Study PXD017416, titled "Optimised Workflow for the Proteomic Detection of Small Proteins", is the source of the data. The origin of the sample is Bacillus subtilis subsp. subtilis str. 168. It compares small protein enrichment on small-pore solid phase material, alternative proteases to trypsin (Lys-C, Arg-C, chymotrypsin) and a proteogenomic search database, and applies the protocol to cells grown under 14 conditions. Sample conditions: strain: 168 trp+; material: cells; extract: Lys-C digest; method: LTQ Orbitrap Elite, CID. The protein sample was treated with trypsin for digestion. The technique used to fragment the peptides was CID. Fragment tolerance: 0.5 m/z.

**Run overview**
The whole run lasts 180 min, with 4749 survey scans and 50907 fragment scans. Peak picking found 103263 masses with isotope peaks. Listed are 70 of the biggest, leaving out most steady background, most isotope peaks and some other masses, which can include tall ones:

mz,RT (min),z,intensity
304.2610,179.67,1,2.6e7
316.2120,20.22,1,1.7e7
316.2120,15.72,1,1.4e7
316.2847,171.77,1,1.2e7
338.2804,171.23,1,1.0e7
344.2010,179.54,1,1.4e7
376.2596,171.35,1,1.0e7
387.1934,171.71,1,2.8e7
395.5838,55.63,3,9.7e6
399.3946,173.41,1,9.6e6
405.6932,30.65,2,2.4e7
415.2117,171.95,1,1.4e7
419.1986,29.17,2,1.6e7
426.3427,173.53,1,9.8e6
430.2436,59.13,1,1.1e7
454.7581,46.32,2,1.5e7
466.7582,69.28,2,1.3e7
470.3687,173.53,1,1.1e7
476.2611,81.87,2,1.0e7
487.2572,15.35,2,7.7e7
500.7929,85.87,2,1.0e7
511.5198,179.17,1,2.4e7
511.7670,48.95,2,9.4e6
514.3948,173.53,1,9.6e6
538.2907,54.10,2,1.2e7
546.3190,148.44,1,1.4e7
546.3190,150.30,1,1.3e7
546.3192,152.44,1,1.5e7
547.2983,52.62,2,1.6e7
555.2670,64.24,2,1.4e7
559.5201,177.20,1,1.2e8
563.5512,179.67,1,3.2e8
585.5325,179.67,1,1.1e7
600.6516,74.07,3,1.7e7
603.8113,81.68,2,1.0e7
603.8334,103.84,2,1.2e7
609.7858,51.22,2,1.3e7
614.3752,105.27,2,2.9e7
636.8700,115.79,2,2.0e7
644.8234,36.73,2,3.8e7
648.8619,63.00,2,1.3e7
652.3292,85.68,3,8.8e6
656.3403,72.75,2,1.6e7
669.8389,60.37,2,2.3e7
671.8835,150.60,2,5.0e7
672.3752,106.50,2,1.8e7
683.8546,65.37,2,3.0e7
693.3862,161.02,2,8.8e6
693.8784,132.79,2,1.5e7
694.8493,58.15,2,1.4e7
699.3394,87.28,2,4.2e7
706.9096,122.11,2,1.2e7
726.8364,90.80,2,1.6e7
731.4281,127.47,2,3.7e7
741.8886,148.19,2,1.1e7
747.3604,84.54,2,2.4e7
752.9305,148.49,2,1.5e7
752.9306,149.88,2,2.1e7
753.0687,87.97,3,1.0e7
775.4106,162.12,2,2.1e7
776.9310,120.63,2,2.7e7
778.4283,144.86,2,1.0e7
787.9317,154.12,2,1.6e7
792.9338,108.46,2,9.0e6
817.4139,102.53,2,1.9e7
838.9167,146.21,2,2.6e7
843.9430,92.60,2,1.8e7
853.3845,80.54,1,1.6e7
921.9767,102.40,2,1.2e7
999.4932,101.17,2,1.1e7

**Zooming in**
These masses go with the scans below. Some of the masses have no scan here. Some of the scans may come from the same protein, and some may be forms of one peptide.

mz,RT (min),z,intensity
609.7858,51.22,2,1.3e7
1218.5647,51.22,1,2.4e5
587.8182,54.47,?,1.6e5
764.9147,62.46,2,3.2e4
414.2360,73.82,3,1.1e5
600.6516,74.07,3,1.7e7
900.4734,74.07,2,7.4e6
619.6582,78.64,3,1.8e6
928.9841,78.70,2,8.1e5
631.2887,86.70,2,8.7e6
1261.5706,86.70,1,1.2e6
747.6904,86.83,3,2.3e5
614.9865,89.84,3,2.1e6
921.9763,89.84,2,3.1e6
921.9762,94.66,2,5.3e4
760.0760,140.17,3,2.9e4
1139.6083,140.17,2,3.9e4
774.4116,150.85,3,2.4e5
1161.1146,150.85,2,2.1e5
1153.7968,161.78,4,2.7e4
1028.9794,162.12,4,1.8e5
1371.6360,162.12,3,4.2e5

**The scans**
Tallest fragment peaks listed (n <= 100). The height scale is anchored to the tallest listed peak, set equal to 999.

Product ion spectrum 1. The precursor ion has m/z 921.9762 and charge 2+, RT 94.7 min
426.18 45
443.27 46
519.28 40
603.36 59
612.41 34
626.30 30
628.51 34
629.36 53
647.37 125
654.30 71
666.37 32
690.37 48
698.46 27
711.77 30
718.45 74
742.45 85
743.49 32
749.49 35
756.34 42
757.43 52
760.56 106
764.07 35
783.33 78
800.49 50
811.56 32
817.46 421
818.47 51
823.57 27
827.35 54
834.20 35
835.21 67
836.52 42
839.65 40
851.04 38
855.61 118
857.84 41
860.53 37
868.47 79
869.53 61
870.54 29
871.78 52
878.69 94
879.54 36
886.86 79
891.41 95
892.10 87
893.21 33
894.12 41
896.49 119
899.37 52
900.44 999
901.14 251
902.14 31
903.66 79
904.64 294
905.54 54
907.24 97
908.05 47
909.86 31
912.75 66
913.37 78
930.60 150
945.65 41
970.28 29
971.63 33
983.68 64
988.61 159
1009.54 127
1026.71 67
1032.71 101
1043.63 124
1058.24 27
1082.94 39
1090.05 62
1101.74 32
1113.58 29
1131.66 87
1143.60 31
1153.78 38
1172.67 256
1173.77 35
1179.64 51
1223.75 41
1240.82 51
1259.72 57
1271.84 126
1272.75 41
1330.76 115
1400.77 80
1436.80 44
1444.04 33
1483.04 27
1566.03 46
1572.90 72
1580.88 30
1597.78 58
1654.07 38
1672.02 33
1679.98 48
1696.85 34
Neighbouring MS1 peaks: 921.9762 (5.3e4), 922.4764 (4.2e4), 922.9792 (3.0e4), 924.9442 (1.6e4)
Peak identities: 629.36 is b6, 690.37 is y5, 742.45 is b7, 743.49 is b7 iso1, 800.49 is y6-H2O, 855.61 is b8, 971.63 is y8-NH3, 988.61 is y8, 1101.74 is y9, 1153.78 is b11, 1654.07 is b15
Rank 1: VGDEVEIIGLQEENKK(+43.01)
Est. probability: 30%
Other candidates: VGDEVEIIGLQEENK(+43.01)K (5%); something unlisted (65%)
These differ only in where the modification sits.
Source protein: Elongation factor Tu (tuf, P33166), if the peptide is right

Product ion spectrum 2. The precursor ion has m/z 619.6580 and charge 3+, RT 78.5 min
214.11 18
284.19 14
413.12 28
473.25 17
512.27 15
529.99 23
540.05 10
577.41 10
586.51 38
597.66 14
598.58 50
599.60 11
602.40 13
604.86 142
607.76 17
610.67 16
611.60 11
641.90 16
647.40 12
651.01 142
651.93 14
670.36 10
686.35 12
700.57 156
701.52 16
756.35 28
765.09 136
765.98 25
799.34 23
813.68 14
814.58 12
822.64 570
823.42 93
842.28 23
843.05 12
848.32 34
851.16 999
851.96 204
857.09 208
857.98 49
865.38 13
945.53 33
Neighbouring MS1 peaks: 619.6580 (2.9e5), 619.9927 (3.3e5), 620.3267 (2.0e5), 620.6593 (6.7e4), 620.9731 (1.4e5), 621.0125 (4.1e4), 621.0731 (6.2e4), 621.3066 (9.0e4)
Peak identities: 529.99 is y9(2+), 586.51 is y10(2+), 651.01 is y11(2+), 700.57 is y12(2+), 765.09 is y13(2+), 799.34 is b7, 822.64 is y14(2+), 851.16 is y15(2+), 945.53 is y8
Rank 1: (+57.02)-VGDEVEIIGLQEENKK
Est. probability: 80%
Other candidates: something unlisted (20%)
Source protein: Elongation factor Tu (tuf, P33166), if the peptide is right

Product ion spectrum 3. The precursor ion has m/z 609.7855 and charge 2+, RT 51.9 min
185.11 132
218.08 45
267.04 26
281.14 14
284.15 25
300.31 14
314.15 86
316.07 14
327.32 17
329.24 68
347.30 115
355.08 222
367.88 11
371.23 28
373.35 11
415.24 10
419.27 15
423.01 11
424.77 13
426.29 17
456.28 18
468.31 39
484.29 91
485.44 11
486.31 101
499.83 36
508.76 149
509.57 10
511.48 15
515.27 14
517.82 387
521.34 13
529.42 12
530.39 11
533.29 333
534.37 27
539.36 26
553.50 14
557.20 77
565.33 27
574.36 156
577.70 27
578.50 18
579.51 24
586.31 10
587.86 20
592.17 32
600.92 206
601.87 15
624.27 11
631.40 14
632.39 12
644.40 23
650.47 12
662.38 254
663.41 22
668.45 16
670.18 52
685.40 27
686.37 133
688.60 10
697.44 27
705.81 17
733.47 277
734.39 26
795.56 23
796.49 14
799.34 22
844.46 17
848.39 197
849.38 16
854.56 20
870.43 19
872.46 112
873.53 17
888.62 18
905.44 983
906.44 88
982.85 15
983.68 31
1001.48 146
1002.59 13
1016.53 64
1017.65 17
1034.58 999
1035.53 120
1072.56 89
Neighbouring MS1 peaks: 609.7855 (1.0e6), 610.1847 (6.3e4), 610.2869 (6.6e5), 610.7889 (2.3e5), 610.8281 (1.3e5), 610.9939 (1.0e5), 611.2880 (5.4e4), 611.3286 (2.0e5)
Peak identities: 185.11 is b2, 218.08 is y2, 314.15 is b3, 329.24 is y3-H2O, 347.30 is y3, 371.23 is b4, 468.31 is b5-H2O, 486.31 is b5, 508.76 is y9-H2O(2+), 517.82 is y9(2+), 533.29 is y4, 534.37 is y4 iso1, 539.36 is b6-H2O, 557.20 is b6, 565.33 is y10-H2O(2+), 574.36 is y10(2+), 600.92 is parent-H2O(2+), 644.40 is y5-H2O, 662.38 is y5, 663.41 is y5 iso1, 686.37 is b7, 733.47 is y6, 734.39 is y6 iso1, 848.39 is y7, 849.38 is y7 iso1, 854.56 is b8-H2O, 872.46 is b8, 873.53 is b8 iso1, 905.44 is y8, 906.44 is y8 iso1, 1001.48 is b9, 1002.59 is b9 iso1, 1016.53 is y9-H2O, 1017.65 is y9-H2O iso1, 1034.58 is y9, 1035.53 is y9 iso1, 1072.56 is b10
Rank 1: ALEGDAEWEAK
Est. probability: 99%
Source protein: Elongation factor Tu (tuf, P33166)

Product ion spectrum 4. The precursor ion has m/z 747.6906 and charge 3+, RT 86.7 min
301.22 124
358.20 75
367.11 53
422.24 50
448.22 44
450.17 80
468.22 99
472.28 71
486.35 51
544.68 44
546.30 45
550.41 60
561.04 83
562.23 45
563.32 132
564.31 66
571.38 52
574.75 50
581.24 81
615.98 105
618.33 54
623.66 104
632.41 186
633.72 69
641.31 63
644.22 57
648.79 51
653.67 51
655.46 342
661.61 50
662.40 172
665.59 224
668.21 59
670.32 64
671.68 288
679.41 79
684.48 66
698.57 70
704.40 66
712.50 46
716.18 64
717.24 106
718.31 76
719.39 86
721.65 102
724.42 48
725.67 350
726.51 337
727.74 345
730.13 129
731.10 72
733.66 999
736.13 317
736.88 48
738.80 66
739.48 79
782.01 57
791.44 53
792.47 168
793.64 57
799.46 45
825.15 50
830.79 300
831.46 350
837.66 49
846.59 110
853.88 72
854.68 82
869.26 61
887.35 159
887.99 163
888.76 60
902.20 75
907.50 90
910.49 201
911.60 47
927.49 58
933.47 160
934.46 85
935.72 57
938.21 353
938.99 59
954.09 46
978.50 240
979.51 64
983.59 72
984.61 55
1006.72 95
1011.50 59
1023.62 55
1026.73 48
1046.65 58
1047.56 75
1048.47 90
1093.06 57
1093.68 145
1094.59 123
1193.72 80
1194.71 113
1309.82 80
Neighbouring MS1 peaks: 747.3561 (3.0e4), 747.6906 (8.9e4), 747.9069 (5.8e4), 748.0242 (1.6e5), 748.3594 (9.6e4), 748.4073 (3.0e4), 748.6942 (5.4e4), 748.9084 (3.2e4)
Peak identities: 367.11 is b3, 422.24 is y3, 450.17 is b4-H2O, 468.22 is b4, 550.41 is y4, 563.32 is b5-H2O, 564.31 is b5-H2O iso1, 581.24 is b5, 615.98 is y10(2+), 632.41 is b11(2+), 662.40 is y5-NH3, 671.68 is y17(3+), 679.41 is y5, 725.67 is b13(2+) or y12(2+), 782.01 is b14(2+), 791.44 is b7, 792.47 is y6, 793.64 is y6 iso1, 830.79 is y14(2+), 846.59 is b15(2+), 887.35 is y15(2+), 907.50 is y7, 910.49 is b16(2+), 938.21 is y16(2+), 978.50 is y8, 979.51 is y8 iso1, 1006.72 is y17(2+), 1011.50 is b9, 1048.47 is b18(2+), 1093.68 is y9, 1094.59 is y9 iso1
Rank 1: (+43.01)-GEHTLPIYGHDADIEQFQK
Est. probability: 80%
Other candidates: something unlisted (20%)
Source protein: Probable metallo-hydrolase YhfI (yhfI, O07607), if the peptide is right

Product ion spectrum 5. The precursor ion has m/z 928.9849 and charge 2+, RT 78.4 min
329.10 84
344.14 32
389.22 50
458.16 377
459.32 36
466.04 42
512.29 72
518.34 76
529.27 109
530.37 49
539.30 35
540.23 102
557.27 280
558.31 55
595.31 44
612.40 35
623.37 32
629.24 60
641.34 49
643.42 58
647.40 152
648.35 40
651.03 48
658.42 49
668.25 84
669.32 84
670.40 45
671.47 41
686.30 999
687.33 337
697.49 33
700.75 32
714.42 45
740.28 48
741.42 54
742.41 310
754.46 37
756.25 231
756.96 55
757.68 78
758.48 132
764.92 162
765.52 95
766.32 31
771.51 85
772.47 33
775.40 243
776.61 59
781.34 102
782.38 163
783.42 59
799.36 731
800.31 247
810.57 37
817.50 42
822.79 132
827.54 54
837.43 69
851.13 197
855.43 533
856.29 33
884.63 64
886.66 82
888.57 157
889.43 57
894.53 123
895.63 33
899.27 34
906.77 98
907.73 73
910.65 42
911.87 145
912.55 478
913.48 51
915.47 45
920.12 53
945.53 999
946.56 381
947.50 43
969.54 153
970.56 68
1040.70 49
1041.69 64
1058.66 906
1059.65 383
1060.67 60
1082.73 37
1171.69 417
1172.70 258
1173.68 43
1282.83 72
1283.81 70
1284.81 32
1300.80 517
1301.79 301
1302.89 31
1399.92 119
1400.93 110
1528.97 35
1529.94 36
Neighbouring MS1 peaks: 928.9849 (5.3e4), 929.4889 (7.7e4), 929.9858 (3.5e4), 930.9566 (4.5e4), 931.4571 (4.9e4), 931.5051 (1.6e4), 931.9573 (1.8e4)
Peak identities: 329.10 is b3, 389.22 is y3, 458.16 is b4, 459.32 is b4 iso1, 518.34 is y4, 529.27 is a5, 539.30 is b5-H2O, 540.23 is b5-NH3, 557.27 is b5, 558.31 is b5 iso1, 647.40 is y5, 648.35 is y5 iso1, 651.03 is y11(2+), 658.42 is a6, 668.25 is b6-H2O, 686.30 is b6, 687.33 is b6 iso1, 758.48 is y6-NH3, 764.92 is y13(2+), 771.51 is a7, 775.40 is y6, 781.34 is b7-H2O, 782.38 is b7-NH3, 783.42 is b7-NH3 iso1, 799.36 is b7, 800.31 is b7 iso1, 822.79 is y14(2+), 851.13 is y15(2+), 888.57 is y7, 889.43 is y7 iso1, 894.53 is b8-H2O, 895.63 is b8-H2O iso1, 912.55 is b8, 913.48 is b8 iso1, 920.12 is parent-H2O(2+), 945.53 is y8, 946.56 is y8 iso1, 969.54 is b9, 970.56 is b9 iso1, 1058.66 is y9, 1059.65 is y9 iso1, 1082.73 is b10, 1171.69 is y10, 1172.70 is y10 iso1, 1300.80 is y11, 1301.79 is y11 iso1, 1399.92 is y12, 1400.93 is y12 iso1, 1528.97 is y13, 1529.94 is y13 iso1
Rank 1: (+57.02)-VGDEVEIIGLQEENKK
Est. probability: 85%
Other candidates: something unlisted (15%)
Source protein: Elongation factor Tu (tuf, P33166)

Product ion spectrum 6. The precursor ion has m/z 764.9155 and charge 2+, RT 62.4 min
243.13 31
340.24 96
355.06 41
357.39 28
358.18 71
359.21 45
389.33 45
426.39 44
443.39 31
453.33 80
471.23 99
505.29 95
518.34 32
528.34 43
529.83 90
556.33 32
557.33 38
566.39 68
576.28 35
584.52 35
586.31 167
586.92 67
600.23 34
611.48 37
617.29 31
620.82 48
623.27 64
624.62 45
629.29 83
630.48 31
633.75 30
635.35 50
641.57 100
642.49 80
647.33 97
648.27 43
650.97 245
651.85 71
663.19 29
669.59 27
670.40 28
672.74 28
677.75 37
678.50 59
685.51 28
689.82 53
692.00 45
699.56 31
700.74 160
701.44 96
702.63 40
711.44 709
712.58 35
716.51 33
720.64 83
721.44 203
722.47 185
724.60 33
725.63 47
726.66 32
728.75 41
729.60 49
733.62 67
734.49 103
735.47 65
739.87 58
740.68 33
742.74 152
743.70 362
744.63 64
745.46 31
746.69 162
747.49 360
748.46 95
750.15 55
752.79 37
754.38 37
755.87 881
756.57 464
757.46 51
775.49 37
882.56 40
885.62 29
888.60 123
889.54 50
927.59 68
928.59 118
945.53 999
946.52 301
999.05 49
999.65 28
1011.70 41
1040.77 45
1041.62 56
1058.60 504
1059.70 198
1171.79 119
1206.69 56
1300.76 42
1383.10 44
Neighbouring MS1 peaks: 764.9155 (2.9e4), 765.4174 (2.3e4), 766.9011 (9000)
Against scan 5, the neutral mass is about 328.14 Da lighter. Shared peaks include scan 5's y5, y6, y7, y8, y9, y10, y11 and y11(2+). Shifted by that mass: that scan's b6 to 358.18 (b3 here), b7 to 471.23 (b4 here), b10 to 754.38 (b7 here).
Peak identities: 340.24 is b3-H2O, 358.18 is b3, 389.33 is y3, 453.33 is b4-H2O, 471.23 is b4, 518.34 is y4, 529.83 is y9(2+), 556.33 is a5, 566.39 is b5-H2O, 586.31 is y10(2+), 623.27 is b6-H2O, 629.29 is y5-H2O, 630.48 is y5-H2O iso1, 647.33 is y5, 648.27 is y5 iso1, 650.97 is y11(2+), 700.74 is y12(2+), 754.38 is b7, 755.87 is parent-H2O(2+), 775.49 is y6, 882.56 is b8, 888.60 is y7, 889.54 is y7 iso1, 927.59 is y8-H2O, 928.59 is y8-NH3, 945.53 is y8, 946.52 is y8 iso1, 1011.70 is b9, 1041.62 is y9-NH3, 1058.60 is y9, 1059.70 is y9 iso1, 1171.79 is y10, 1300.76 is y11
Rank 1: EVEIIGLQEENKK
Est. probability: 99%
Source protein: Elongation factor Tu (tuf, P33166)

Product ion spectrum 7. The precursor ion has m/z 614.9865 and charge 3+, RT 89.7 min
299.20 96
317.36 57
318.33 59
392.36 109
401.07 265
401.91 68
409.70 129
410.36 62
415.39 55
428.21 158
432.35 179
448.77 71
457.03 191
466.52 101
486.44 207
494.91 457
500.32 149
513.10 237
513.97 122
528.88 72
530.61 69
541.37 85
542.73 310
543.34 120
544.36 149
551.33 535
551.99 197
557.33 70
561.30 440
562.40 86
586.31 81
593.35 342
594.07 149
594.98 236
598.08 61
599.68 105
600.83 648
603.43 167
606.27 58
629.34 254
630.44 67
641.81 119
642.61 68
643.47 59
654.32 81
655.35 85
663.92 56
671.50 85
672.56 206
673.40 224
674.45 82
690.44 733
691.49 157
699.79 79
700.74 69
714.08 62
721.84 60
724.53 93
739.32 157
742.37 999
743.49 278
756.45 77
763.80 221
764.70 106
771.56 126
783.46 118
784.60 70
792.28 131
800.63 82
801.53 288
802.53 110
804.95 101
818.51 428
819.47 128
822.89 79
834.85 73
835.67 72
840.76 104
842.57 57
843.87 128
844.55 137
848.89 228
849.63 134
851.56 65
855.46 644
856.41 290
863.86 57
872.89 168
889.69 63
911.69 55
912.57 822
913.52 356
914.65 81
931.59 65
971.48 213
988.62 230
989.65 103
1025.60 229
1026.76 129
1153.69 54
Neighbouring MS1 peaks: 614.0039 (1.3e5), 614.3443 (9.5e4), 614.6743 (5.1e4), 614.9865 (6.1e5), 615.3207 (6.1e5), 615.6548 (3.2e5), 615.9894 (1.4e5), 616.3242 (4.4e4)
Peak identities: 318.33 is y2, 428.21 is b8(2+), 432.35 is y3, 457.03 is b9(2+), 466.52 is y7(2+), 494.91 is y8(2+), 500.32 is b5, 543.34 is y4-H2O, 544.36 is y4-NH3, 551.33 is y9(2+), 561.30 is y4, 562.40 is y4 iso1, 629.34 is b6, 630.44 is b6 iso1, 641.81 is b12(2+), 672.56 is y11(2+), 673.40 is y5-NH3, 674.45 is y5-NH3 iso1, 690.44 is y5, 691.49 is y5 iso1, 742.37 is b7, 743.49 is b7 iso1, 818.51 is y6, 819.47 is y6 iso1, 848.89 is b15(2+), 855.46 is b8, 856.41 is b8 iso1, 912.57 is b9, 913.52 is b9 iso1, 931.59 is y7, 988.62 is y8, 989.65 is y8 iso1, 1025.60 is b10, 1026.76 is b10 iso1, 1153.69 is b11
Rank 1: VGDEVEIIGLQEENK(+43.01)K
Est. probability: 90%
Source protein: Elongation factor Tu (tuf, P33166)

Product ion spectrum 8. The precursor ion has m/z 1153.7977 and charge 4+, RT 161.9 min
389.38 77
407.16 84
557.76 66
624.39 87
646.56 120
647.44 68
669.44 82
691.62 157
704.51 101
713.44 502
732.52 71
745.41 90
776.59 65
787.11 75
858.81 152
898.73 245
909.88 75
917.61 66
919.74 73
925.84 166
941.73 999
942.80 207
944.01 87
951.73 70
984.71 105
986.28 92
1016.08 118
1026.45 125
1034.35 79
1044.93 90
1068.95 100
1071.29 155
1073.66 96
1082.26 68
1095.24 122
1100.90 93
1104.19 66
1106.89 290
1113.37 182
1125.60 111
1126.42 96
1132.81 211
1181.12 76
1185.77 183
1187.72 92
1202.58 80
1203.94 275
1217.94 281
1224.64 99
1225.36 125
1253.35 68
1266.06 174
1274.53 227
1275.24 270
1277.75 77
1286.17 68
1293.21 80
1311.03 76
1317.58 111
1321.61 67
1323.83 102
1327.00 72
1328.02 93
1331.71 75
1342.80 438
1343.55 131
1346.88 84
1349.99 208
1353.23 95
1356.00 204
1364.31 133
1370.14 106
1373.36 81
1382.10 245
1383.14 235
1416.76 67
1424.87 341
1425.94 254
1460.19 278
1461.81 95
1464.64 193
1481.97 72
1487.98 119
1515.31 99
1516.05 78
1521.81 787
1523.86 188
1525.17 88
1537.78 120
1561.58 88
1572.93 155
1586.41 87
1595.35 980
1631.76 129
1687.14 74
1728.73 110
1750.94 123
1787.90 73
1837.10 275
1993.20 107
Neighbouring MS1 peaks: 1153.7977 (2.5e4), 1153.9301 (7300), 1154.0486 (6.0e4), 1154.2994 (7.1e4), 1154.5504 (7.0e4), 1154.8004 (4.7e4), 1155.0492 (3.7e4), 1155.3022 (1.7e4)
Peak identities: 389.38 is b3-H2O, 407.16 is b3, 646.56 is y6, 647.44 is y6 iso1, 745.41 is y7, 941.73 is y9, 942.80 is y9 iso1, 1202.58 is b10-H2O, 1217.94 is b20(2+), 1274.53 is b21(2+), 1293.21 is y34(3+), 1317.58 is b22(2+), 1321.61 is a11, 1328.02 is y13, 1370.14 is y36(3+), 1373.36 is b23-H2O(2+), 1382.10 is b23(2+), 1424.87 is y14, 1425.94 is y14 iso1, 1461.81 is y26(2+), 1687.14 is y16
Rank 1: C(+57.02)DMVDDEELLELVEMEVRDLLSEYDFPGDDVPVVK(+43.01)GSALK
Est. probability: 35%
Other candidates: something unlisted (65%)
Source protein: Elongation factor Tu (tuf, P33166), if the peptide is right

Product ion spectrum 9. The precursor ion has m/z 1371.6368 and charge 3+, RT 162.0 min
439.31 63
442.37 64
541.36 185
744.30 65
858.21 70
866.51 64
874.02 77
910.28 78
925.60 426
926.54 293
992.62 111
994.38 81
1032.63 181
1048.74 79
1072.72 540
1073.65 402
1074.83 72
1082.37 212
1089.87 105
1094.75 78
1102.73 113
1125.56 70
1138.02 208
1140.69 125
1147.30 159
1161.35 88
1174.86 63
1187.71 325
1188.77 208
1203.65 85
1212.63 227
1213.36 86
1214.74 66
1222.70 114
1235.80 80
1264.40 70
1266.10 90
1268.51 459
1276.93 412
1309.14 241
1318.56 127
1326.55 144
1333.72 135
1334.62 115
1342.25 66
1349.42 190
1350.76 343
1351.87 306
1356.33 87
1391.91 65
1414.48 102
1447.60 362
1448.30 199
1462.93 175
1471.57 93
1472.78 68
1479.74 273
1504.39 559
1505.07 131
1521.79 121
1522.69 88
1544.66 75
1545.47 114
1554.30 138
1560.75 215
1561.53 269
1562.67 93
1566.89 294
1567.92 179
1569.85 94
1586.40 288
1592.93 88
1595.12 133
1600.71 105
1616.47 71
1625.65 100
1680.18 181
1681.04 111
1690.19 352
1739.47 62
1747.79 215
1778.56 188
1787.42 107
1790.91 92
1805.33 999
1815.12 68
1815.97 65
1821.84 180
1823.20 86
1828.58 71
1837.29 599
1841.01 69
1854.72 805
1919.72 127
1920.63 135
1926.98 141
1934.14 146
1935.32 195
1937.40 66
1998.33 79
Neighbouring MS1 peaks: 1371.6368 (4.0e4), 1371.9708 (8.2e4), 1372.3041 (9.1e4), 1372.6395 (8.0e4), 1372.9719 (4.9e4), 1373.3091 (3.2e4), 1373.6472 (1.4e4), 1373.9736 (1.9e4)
Peak identities: 442.37 is y4, 541.36 is y5, 925.60 is y9, 926.54 is y9 iso1, 994.38 is b8, 1032.63 is y18(2+), 1072.72 is y10, 1073.65 is y10 iso1, 1082.37 is y19(2+), 1094.75 is b18-H2O(2+), 1161.35 is b19(2+), 1187.71 is y11, 1188.77 is y11 iso1, 1276.93 is y22(2+), 1318.56 is y34(3+), 1326.55 is y23(2+), 1333.72 is y12-NH3, 1334.62 is y12-NH3 iso1, 1350.76 is y12, 1351.87 is y12 iso1, 1447.60 is y25(2+), 1479.74 is y13, 1560.75 is y27(2+), 1566.89 is y14, 1567.92 is y14 iso1, 1595.12 is b26(2+), 1821.84 is b15, 1919.72 is y33(2+)
Rank 1: C(+57.02)DMVDDEELLELVEMEVRDLLSEYDFPGDDVPVVK
Est. probability: 99%
Source protein: Elongation factor Tu (tuf, P33166)

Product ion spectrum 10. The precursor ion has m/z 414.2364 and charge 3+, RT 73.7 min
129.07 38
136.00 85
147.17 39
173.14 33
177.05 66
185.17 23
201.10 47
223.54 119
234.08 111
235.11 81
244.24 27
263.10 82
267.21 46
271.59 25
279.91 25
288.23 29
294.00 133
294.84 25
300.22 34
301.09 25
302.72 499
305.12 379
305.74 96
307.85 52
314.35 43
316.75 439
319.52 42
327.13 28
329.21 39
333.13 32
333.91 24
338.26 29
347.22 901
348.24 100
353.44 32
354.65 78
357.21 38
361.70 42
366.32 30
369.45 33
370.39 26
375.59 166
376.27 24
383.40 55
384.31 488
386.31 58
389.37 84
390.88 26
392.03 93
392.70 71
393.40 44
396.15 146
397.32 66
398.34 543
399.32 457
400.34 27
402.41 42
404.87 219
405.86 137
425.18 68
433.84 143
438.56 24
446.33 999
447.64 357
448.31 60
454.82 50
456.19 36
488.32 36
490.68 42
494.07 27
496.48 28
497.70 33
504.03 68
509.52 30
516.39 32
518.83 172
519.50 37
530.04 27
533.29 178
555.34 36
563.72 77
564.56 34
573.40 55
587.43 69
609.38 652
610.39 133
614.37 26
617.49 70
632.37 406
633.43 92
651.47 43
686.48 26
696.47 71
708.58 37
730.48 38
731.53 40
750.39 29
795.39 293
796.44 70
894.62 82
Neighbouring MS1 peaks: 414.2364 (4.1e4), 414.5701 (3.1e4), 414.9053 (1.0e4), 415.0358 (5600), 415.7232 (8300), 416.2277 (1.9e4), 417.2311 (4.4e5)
Peak identities: none made
Rank 1: unassigned

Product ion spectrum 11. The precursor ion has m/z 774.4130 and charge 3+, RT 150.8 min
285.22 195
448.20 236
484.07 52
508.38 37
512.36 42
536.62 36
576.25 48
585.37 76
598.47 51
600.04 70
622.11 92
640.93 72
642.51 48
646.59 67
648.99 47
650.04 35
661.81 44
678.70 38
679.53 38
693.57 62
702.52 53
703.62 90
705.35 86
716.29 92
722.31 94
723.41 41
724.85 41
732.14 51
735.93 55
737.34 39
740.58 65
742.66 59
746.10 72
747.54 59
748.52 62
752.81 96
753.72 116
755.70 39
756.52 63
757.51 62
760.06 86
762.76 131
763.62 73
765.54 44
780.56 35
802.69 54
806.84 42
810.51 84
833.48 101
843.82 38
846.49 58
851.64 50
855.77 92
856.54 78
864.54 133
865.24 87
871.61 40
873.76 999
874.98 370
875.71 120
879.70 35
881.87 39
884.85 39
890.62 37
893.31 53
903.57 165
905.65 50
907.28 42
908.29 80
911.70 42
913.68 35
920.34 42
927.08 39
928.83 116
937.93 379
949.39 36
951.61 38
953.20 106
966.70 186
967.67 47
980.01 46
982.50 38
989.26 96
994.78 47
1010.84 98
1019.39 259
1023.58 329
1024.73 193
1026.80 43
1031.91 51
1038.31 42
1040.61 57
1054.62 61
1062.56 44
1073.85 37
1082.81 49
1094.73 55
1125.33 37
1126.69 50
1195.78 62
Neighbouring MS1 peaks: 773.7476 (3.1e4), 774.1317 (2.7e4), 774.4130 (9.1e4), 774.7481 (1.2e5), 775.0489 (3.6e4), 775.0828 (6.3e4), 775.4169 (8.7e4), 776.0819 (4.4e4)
Peak identities: 285.22 is b3, 448.20 is b4, 508.38 is y4, 576.25 is b5, 703.62 is y13(2+), 705.35 is y6-NH3, 722.31 is y6, 723.41 is y6 iso1, 864.54 is y16-H2O(2+), 873.76 is y16(2+), 937.93 is y17(2+), 966.70 is y8, 967.67 is y8 iso1, 1019.39 is y18(2+), 1023.58 is y9, 1024.73 is y9 iso1, 1094.73 is y10, 1195.78 is y11
Rank 1: (+43.01)-GIAYQPDQPLTAGPFTITFLK
Est. probability: 90%
Source protein: Probable metallo-hydrolase YhfI (yhfI, O07607)

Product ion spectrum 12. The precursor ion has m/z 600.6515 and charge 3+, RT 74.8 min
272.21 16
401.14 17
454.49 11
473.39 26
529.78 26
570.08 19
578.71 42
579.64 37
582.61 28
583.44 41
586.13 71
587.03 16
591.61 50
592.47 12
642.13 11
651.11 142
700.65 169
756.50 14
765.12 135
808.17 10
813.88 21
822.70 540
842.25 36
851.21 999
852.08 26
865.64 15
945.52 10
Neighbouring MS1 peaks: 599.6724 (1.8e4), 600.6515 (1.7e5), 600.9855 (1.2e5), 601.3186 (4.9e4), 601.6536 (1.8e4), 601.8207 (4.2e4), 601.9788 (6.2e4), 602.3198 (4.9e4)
Relative to scan 5, this peptide measures about 57.02 Da lighter. Recurring here: that scan's y8, y11(2+), y13(2+), y14(2+) and y15(2+).
Peak identities: 473.39 is y8(2+), 529.78 is y9(2+), 651.11 is y11(2+), 700.65 is y12(2+), 765.12 is y13(2+), 822.70 is y14(2+), 851.21 is y15(2+), 945.52 is y8
Rank 1: VGDEVEIIGLQEENKK
Est. probability: 99%
Source protein: Elongation factor Tu (tuf, P33166)

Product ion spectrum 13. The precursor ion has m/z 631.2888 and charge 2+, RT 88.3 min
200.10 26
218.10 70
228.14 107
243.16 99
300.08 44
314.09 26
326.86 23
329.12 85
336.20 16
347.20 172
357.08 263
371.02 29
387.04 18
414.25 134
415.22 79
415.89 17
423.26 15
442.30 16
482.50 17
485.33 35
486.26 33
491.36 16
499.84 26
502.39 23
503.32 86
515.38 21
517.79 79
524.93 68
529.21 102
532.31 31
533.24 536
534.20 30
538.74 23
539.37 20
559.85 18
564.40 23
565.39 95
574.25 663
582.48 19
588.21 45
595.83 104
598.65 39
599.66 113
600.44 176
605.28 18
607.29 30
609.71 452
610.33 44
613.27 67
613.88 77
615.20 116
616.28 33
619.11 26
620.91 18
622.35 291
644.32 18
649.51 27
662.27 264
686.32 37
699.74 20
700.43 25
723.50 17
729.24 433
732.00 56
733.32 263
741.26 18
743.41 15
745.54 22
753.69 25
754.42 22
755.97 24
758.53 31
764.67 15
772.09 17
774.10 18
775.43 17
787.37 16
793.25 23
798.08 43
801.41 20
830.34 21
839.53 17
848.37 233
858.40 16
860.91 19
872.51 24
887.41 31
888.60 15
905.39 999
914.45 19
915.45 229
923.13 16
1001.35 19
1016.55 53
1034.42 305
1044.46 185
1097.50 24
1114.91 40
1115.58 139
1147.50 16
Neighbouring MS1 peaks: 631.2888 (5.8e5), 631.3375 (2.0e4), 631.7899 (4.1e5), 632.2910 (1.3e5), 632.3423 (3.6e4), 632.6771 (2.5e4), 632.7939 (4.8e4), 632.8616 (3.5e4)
Against scan 3, this peptide measures about 43.01 Da heavier. Shared peaks include that scan's y4, y5, y6, y7, y8, y9, y9(2+) and y10(2+). Shifted by that mass: scan 3's b2 to 228.14, b3 to 357.08, b4 to 414.25, b5 to 529.21, b7 to 729.24.
Peak identities: 218.10 is y2, 228.14 is b2, 329.12 is a3 or y3-H2O, 347.20 is y3, 357.08 is b3, 414.25 is b4, 517.79 is y9(2+), 529.21 is b5, 533.24 is y4, 534.20 is y4 iso1, 565.39 is y10-H2O(2+), 574.25 is y10(2+), 622.35 is parent-H2O(2+), 662.27 is y5, 729.24 is b7, 733.32 is y6, 830.34 is y7-H2O, 848.37 is y7, 905.39 is y8, 915.45 is b8, 1034.42 is y9, 1044.46 is b9, 1097.50 is b10-H2O, 1115.58 is b10
Rank 1: (+43.01)-ALEGDAEWEAK
Est. probability: 90%
Source protein: Elongation factor Tu (tuf, P33166)

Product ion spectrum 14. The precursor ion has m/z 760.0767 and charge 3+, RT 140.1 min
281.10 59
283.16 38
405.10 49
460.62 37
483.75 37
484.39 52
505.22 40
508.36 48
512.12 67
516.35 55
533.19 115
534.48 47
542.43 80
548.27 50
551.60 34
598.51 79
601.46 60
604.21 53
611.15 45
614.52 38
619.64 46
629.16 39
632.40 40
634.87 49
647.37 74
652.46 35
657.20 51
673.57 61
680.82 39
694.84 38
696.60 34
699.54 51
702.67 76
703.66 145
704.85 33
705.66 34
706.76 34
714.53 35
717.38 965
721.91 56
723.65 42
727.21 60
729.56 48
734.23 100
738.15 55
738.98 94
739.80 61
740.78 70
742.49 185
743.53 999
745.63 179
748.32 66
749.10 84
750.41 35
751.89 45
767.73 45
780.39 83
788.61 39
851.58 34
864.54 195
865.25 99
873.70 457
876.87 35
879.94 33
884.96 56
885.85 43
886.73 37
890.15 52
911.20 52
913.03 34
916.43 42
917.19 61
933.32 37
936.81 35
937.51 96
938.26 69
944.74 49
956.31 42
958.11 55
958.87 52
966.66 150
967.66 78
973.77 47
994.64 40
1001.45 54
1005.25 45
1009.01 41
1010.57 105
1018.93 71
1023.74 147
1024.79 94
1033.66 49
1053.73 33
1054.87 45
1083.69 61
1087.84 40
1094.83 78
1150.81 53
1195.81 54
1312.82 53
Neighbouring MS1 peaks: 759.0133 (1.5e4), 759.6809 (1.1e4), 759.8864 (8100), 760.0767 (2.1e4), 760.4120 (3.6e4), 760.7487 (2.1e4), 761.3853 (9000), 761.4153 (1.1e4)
Relative to scan 11, the neutral mass is about 43.01 Da lighter. Recurring here: scan 11's y8, y9, y10, y11, y13(2+) and y17(2+).
Peak identities: 533.19 is b5 or b10-H2O(2+), 542.43 is b10(2+), 703.66 is y13(2+), 717.38 is a7, 745.63 is b7, 864.54 is y16-H2O(2+), 873.70 is y16(2+) or b8, 937.51 is y17(2+), 966.66 is y8, 967.66 is y8 iso1, 1023.74 is y9, 1024.79 is y9 iso1, 1083.69 is b10, 1094.83 is y10, 1195.81 is y11, 1312.82 is b13
Rank 1: GIAYQPDQPLTAGPFTITFLK
Est. probability: 99%
Source protein: Probable metallo-hydrolase YhfI (yhfI, O07607)

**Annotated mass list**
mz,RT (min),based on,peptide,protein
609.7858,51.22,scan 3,ALEGDAEWEAK,tuf
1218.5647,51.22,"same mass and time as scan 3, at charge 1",ALEGDAEWEAK,tuf
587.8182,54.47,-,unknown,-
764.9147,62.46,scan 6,EVEIIGLQEENKK,tuf
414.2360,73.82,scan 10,unknown,-
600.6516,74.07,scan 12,VGDEVEIIGLQEENKK,tuf
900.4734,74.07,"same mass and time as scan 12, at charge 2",VGDEVEIIGLQEENKK,tuf
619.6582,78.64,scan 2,(+57.02)-VGDEVEIIGLQEENKK (uncertain),"tuf, if the peptide is right"
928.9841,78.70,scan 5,(+57.02)-VGDEVEIIGLQEENKK,tuf
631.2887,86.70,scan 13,(+43.01)-ALEGDAEWEAK,tuf
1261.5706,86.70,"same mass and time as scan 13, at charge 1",(+43.01)-ALEGDAEWEAK,tuf
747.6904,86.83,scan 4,(+43.01)-GEHTLPIYGHDADIEQFQK (uncertain),"yhfI, if the peptide is right"
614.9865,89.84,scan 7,VGDEVEIIGLQEENK(+43.01)K,tuf
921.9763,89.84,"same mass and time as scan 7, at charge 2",VGDEVEIIGLQEENK(+43.01)K,tuf
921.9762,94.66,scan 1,VGDEVEIIGLQEENKK(+43.01) (only a guess),"tuf, if the peptide is right"
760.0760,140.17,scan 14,GIAYQPDQPLTAGPFTITFLK,yhfI
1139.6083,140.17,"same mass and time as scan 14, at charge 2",GIAYQPDQPLTAGPFTITFLK,yhfI
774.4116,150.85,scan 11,(+43.01)-GIAYQPDQPLTAGPFTITFLK,yhfI
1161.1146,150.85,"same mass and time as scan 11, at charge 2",(+43.01)-GIAYQPDQPLTAGPFTITFLK,yhfI
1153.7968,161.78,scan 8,C(+57.02)DMVDDEELLELVEMEVRDLLSEYDFPGDDVPVVK(+43.01)GSALK (only a guess),"tuf, if the peptide is right"
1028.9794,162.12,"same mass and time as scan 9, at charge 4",C(+57.02)DMVDDEELLELVEMEVRDLLSEYDFPGDDVPVVK,tuf
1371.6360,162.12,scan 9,C(+57.02)DMVDDEELLELVEMEVRDLLSEYDFPGDDVPVVK,tuf

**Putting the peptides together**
- Scans 3, 5, 6, 7, 9, 12 and 13: 4 peptides of Elongation factor Tu (tuf, P33166). These scans cover residues 139-173, 179-189 and 240-255 of its 396 residues. Scans 1, 2 and 8 may belong here too.